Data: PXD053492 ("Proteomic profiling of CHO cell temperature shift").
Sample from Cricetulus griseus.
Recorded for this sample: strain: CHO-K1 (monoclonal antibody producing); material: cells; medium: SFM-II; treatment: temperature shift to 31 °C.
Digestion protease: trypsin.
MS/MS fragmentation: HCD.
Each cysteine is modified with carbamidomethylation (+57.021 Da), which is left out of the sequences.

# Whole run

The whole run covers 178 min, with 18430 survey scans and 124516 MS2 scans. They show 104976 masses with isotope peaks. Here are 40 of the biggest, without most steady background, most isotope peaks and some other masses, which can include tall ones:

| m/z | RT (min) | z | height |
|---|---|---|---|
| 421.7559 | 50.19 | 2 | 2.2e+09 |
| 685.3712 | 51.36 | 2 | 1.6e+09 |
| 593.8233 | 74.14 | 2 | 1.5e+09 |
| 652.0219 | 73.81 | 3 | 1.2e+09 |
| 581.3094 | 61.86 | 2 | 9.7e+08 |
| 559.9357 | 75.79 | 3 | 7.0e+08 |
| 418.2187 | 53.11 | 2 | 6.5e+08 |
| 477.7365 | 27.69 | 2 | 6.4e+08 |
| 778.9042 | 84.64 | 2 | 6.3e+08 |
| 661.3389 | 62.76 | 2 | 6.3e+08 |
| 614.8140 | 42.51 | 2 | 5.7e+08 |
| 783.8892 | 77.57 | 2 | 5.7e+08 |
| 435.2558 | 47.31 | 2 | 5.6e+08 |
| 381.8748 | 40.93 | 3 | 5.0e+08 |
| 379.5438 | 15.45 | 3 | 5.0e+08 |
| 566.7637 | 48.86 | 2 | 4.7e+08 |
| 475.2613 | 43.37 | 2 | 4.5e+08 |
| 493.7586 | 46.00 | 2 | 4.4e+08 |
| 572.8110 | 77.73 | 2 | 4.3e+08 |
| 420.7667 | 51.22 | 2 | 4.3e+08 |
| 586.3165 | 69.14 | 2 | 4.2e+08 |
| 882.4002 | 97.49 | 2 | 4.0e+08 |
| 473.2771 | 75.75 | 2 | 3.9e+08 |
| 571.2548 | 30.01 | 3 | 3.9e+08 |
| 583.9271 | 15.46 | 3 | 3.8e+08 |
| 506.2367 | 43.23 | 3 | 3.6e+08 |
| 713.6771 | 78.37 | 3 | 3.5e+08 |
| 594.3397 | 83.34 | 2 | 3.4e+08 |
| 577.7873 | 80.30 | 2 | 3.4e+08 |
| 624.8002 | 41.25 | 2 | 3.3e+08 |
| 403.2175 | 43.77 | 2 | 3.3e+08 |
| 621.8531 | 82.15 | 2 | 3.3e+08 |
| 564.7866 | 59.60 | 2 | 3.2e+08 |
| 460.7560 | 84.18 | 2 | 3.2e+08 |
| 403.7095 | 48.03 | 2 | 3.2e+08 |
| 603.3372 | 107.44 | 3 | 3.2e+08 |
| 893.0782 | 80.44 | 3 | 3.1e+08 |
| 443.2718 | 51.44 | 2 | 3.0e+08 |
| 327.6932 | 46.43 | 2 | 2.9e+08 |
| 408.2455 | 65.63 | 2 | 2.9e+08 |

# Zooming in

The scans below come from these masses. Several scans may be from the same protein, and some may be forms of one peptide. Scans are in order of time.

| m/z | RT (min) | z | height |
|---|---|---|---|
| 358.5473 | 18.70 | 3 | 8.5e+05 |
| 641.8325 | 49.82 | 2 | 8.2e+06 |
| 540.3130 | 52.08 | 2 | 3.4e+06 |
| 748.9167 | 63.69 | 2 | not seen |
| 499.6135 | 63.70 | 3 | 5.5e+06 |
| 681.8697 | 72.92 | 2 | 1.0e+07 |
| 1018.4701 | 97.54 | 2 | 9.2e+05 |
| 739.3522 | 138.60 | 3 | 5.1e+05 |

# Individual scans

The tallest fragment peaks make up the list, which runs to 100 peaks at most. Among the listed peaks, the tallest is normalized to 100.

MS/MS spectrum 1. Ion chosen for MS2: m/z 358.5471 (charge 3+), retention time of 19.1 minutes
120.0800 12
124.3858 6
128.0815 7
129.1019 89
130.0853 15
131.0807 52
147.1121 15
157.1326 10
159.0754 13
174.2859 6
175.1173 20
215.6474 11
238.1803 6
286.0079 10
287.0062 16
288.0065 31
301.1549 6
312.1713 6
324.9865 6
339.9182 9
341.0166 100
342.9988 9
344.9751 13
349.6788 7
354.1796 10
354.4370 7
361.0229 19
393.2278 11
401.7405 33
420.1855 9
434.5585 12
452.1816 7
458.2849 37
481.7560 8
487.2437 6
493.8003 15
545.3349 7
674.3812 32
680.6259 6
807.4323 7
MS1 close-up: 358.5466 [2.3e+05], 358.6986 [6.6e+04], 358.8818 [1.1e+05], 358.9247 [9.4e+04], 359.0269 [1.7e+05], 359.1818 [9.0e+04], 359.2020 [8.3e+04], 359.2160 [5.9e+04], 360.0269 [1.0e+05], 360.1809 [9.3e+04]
Possible sequences:
#1 SALKEELRK - 0.99
From: Glutathione S-transferase omega (Gsto1, A0A9J7FQF3)
Assigned peaks: y(1)+ at 147.1121, y(4)+ at 545.3349, y(5)+ at 674.3812, y(6)++ at 401.7405, y(7)++ at 458.2849, y(8)++ at 493.8003, b(2)+ at 159.0754, y(1)-H2O+ at 129.1019, y(1)-NH3+ at 130.0853, y(6)-NH3++ at 393.2278, a(2)+ at 131.0807

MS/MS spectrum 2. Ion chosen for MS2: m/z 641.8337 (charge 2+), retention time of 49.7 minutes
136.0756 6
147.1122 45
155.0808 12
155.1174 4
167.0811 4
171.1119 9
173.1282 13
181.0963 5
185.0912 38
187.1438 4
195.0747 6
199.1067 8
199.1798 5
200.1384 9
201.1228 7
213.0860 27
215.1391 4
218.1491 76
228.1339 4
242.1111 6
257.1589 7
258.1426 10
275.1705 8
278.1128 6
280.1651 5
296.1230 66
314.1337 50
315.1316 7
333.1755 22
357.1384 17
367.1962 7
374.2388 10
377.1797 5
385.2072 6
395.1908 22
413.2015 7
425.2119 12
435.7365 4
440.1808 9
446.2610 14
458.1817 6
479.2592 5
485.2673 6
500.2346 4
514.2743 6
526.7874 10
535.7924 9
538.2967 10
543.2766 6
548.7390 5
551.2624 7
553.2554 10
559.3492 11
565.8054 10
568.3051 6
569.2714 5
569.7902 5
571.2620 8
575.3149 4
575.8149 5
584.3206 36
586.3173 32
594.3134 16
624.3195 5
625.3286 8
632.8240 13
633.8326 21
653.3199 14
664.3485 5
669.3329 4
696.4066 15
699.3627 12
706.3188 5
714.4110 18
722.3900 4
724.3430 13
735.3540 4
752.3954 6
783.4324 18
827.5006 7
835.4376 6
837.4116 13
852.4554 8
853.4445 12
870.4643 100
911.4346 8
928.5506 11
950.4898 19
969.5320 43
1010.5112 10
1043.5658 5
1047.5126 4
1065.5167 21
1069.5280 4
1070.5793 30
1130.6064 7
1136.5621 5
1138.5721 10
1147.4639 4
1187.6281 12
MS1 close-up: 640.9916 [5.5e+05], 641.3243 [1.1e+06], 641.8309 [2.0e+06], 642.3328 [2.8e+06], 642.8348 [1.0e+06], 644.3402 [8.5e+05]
Possible sequences:
#1 DPTVSSHLIDAK - 0.99
From: Glutathione S-transferase omega (Gsto1, A0A9J7FQF3)
Assigned peaks: y(1)+ at 147.1122, y(2)+ at 218.1491, y(3)+ at 333.1755, y(4)+ at 446.2610, y(6)+ at 696.4066, y(7)+ at 783.4324, y(8)+ at 870.4643, y(8)++ at 435.7365, y(9)+ at 969.5320, y(9)++ at 485.2673, y(10)+ at 1070.5793, y(10)++ at 535.7924, y(11)++ at 584.3206, b(2)+ at 213.0860, b(3)+ at 314.1337, b(4)+ at 413.2015, b(5)+ at 500.2346, b(8)+ at 837.4116, b(9)+ at 950.4898, b(10)+ at 1065.5167, b(11)+ at 1136.5621, y(2)-H2O+ at 200.1384, y(2)-NH3+ at 201.1228, y(8)-H2O+ at 852.4554, y(8)-NH3+ at 853.4445, y(10)-H2O++ at 526.7874, y(11)-H2O++ at 575.3149, b(2)-H2O+ at 195.0747, b(3)-H2O+ at 296.1230, b(4)-H2O+ at 395.1908, b(7)-H2O+ at 706.3188, b(10)-H2O+ at 1047.5126, a(2)+ at 185.0912, a(4)+ at 385.2072, prec-H2O++ at 632.8240, int PT-CO at 171.1119, int PT-H2O at 181.0963, int PT at 199.1067, int SSHL at 425.2119, int HLID at 479.2592, y(11)-H2O++ isotope at 575.8149

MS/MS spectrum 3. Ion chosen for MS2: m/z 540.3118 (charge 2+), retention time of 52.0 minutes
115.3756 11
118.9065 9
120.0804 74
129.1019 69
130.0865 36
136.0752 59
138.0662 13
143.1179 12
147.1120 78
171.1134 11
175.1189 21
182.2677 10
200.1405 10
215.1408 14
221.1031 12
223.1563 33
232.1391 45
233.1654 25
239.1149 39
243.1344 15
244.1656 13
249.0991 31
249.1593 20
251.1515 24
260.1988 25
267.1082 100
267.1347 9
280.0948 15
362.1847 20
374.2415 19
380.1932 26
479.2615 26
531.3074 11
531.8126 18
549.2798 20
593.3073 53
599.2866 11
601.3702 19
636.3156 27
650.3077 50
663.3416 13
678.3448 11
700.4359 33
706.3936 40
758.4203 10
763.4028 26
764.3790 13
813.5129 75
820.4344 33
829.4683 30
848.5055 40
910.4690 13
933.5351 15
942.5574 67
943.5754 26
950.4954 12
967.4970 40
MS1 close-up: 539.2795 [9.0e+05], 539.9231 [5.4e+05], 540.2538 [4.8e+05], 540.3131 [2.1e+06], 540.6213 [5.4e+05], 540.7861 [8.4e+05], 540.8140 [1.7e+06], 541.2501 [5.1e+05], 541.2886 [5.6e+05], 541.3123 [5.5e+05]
Possible sequences:
#1 HEIVNINLK - 0.99
From: Glutathione S-transferase omega (Gsto1, A0A9J7FQF3)
Assigned peaks: y(1)+ at 147.1120, y(2)+ at 260.1988, y(3)+ at 374.2415, y(4)++ at 244.1656, y(5)+ at 601.3702, y(6)+ at 700.4359, y(7)+ at 813.5129, y(8)+ at 942.5574, b(2)+ at 267.1082, b(3)+ at 380.1932, b(4)+ at 479.2615, b(5)+ at 593.3073, b(6)+ at 706.3936, b(7)+ at 820.4344, y(1)-H2O+ at 129.1019, y(1)-NH3+ at 130.0865, b(2)-H2O+ at 249.0991, b(3)-H2O+ at 362.1847, a(2)+ at 239.1149, prec-H2O++ at 531.3074, int EI-CO at 215.1408, int EI at 243.1344

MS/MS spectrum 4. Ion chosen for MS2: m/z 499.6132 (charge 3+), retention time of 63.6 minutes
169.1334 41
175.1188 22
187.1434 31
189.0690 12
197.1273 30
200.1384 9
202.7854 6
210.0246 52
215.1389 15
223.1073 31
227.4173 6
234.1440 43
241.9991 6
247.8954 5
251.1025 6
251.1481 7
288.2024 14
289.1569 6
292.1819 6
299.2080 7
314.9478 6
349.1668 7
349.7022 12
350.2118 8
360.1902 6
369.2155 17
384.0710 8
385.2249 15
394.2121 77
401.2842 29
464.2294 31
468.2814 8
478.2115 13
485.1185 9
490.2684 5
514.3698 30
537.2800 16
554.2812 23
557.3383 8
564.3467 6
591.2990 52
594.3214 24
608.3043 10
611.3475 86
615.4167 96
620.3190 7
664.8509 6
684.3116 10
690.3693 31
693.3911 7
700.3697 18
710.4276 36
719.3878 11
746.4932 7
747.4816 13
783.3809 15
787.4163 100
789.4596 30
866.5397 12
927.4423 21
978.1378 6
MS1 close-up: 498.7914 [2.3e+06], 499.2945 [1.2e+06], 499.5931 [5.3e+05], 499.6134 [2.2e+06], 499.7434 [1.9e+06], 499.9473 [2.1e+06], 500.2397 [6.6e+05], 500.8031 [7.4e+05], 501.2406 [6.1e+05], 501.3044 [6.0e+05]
Possible sequences:
#1 KNPTGLVPVLEDSK - 0.99
From: Glutathione S-transferase omega (Gsto1, A0A9J7FQF3)
Assigned peaks: y(2)+ at 234.1440, y(3)+ at 349.1668, y(4)+ at 478.2115, y(5)+ at 591.2990, y(6)+ at 690.3693, y(7)+ at 787.4163, y(7)++ at 394.2121, b(6)+ at 611.3475, b(7)+ at 710.4276, b(6)-NH3+ at 594.3214, b(7)-NH3+ at 693.3911, b(8)-H2O+ at 789.4596, int PTGLV at 468.2814, int PVLED at 554.2812

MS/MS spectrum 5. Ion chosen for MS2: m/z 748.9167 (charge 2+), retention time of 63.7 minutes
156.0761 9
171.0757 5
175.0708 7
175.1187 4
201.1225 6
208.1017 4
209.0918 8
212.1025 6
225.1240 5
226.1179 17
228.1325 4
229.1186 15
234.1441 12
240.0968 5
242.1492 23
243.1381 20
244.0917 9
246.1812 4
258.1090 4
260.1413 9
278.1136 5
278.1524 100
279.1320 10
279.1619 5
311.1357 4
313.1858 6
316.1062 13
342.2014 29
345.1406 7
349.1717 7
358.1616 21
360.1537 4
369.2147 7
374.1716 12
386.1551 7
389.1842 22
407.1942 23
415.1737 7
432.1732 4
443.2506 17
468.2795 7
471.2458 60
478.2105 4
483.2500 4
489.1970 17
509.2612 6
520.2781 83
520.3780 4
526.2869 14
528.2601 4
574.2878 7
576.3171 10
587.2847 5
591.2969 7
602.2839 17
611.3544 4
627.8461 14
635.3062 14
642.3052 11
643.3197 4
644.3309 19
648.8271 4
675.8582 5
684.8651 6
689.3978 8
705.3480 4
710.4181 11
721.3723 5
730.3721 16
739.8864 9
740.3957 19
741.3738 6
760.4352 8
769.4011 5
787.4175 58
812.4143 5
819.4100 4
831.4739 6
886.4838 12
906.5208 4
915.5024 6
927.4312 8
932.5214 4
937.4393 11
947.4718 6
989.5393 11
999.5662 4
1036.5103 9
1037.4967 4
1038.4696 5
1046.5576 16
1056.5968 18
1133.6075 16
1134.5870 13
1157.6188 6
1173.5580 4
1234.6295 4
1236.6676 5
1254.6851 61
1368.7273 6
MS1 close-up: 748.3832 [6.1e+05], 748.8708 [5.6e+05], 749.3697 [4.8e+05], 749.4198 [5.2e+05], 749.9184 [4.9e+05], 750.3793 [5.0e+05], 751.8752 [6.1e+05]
Same neutral mass as scan 4, in a different charge state and at about the same time. The peaks in common include that scan's b(6)+, b(7)+, y(2)+, y(3)+, y(4)+, y(5)+ and y(7)+.
Possible sequences:
#1 KNPTGLVPVLEDSK - 0.99
From: Glutathione S-transferase omega (Gsto1, A0A9J7FQF3)
Assigned peaks: y(2)+ at 234.1441, y(3)+ at 349.1717, y(4)+ at 478.2105, y(5)+ at 591.2969, y(7)+ at 787.4175, y(8)+ at 886.4838, y(9)+ at 999.5662, y(10)+ at 1056.5968, y(11)+ at 1157.6188, y(12)+ at 1254.6851, y(12)++ at 627.8461, y(13)+ at 1368.7273, y(13)++ at 684.8651, b(6)+ at 611.3544, b(7)+ at 710.4181, b(9)+ at 906.5208, b(13)++ at 675.8582, y(7)-H2O+ at 769.4011, y(10)-NH3++ at 520.2781, y(12)-H2O+ at 1236.6676, b(2)-NH3+ at 226.1179, prec-NH3++ at 740.3957, int VLE at 342.2014, int LED at 358.1616, int PTGLV at 468.2795

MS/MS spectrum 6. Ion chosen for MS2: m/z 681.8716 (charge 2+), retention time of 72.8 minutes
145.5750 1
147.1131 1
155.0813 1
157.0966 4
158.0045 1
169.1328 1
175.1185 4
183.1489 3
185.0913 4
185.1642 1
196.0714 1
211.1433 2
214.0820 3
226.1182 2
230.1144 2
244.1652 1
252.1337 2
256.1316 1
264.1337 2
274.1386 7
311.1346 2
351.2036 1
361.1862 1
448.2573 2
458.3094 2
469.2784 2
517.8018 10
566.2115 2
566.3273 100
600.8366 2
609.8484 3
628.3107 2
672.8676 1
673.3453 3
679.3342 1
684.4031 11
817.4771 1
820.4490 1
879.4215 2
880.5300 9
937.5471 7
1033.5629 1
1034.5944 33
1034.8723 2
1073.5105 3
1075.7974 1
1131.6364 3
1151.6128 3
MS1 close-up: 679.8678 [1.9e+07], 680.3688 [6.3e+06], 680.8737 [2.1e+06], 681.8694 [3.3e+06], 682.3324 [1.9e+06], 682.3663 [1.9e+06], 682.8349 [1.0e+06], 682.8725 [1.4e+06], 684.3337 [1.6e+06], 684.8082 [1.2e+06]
Possible sequences:
#1 GSSPPGPVPEGLIR - 0.99
From: Glutathione S-transferase omega (Gsto1, A0A9J7FQF3)
Assigned peaks: y(1)+ at 175.1185, y(4)+ at 458.3094, y(6)+ at 684.4031, y(8)+ at 880.5300, y(9)+ at 937.5471, y(9)++ at 469.2784, y(10)+ at 1034.5944, y(10)++ at 517.8018, y(11)+ at 1131.6364, y(11)++ at 566.3273, y(12)++ at 609.8484, b(8)+ at 679.3342, y(12)-H2O++ at 600.8366, b(3)-H2O+ at 214.0820, b(4)-H2O+ at 311.1346, prec-H2O++ at 672.8676, int PG at 155.0813, int SP-CO at 157.0966, int SP at 185.0913, int PPG at 252.1337, int PGPV at 351.2036, int PPGPV at 448.2573

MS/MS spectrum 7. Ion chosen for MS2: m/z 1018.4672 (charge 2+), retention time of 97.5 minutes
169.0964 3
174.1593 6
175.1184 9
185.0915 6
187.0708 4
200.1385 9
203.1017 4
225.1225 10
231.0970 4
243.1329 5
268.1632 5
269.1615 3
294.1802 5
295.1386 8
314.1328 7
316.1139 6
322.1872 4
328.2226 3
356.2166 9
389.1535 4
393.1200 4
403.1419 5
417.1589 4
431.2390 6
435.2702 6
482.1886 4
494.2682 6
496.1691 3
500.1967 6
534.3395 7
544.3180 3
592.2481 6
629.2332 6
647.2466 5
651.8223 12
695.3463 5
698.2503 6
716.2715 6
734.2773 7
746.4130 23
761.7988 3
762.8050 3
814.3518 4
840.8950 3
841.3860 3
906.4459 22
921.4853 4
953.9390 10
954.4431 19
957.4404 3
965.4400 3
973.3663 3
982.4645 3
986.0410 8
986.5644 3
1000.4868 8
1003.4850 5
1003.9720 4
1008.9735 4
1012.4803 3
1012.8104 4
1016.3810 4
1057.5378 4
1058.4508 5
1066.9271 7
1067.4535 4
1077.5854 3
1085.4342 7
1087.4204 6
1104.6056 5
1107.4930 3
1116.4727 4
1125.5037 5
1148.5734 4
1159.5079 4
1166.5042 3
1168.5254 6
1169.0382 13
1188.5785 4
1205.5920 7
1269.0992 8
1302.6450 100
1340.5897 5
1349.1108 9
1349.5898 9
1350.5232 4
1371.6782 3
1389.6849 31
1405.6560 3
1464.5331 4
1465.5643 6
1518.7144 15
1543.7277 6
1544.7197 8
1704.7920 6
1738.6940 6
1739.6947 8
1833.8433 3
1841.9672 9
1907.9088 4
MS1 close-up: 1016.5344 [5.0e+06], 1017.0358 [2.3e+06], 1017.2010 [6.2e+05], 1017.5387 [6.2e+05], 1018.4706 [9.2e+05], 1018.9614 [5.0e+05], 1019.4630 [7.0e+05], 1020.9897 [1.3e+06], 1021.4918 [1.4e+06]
Possible sequences:
#1 TTEGEESPGELCPDVLFR - 0.99
From: Protein misato homolog 1 (Msto1, A0A9J7F651)
Assigned peaks: y(1)+ at 175.1184, y(2)+ at 322.1872, y(3)+ at 435.2702, y(4)+ at 534.3395, y(6)+ at 746.4130, y(7)+ at 906.4459, y(9)+ at 1148.5734, y(10)+ at 1205.5920, y(11)+ at 1302.6450, y(11)++ at 651.8223, y(12)+ at 1389.6849, y(12)++ at 695.3463, y(13)+ at 1518.7144, y(15)+ at 1704.7920, y(16)+ at 1833.8433, b(2)+ at 203.1017, b(6)+ at 647.2466, b(7)+ at 734.2773, y(10)-NH3+ at 1188.5785, y(12)-H2O+ at 1371.6782, b(2)-H2O+ at 185.0915, b(3)-H2O+ at 314.1328, b(5)-H2O+ at 500.1967, b(6)-H2O+ at 629.2332, b(7)-H2O+ at 716.2715, int EG at 187.0708, int EL-H2O at 225.1225, int TE at 231.0970, int EL at 243.1329, int EGE at 316.1139, int GEES at 403.1419, int TEGE at 417.1589

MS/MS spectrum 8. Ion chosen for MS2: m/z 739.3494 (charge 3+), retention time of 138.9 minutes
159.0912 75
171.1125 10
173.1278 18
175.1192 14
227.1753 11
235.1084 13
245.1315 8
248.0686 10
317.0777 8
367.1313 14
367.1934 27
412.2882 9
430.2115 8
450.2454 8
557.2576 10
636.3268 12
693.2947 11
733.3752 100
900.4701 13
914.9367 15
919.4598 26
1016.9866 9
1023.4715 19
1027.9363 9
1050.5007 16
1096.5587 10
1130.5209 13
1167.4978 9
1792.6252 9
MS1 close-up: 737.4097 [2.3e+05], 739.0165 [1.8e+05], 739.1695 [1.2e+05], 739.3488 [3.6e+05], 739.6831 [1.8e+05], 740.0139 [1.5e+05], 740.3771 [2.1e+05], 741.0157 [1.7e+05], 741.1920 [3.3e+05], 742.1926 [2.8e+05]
Possible sequences:
#1 IGDAVSMTDYLMWPWFQR - 0.90
From: Glutathione S-transferase omega (Gsto1, A0A9J7FQF3)
Assigned peaks: y(1)+ at 175.1192, y(3)+ at 450.2454, y(4)+ at 636.3268, y(5)+ at 733.3752, y(5)++ at 367.1934, y(6)+ at 919.4598, y(7)+ at 1050.5007, y(16)++ at 1023.4715, b(2)+ at 171.1125, int LM at 245.1315, imm. W at 159.0912

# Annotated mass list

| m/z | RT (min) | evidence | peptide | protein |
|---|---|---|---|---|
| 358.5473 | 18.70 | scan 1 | SALKEELRK | Gsto1 |
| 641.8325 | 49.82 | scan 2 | DPTVSSHLIDAK | Gsto1 |
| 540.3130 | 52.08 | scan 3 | HEIVNINLK | Gsto1 |
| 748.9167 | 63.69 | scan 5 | KNPTGLVPVLEDSK | Gsto1 |
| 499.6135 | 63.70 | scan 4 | KNPTGLVPVLEDSK | Gsto1 |
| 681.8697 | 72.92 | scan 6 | GSSPPGPVPEGLIR | Gsto1 |
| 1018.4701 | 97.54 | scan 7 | TTEGEESPGELCPDVLFR | Msto1 |
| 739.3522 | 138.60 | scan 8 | IGDAVSMTDYLMWPWFQR | Gsto1 |

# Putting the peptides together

- Scans 1, 2, 3, 4, 5, 6 and 8: 6 peptides of Glutathione S-transferase omega (Gsto1, A0A9J7FQF3). These scans cover residues 12-25, 49-57, 66-79, 139-147, 165-182 and 208-219 of its 240 residues.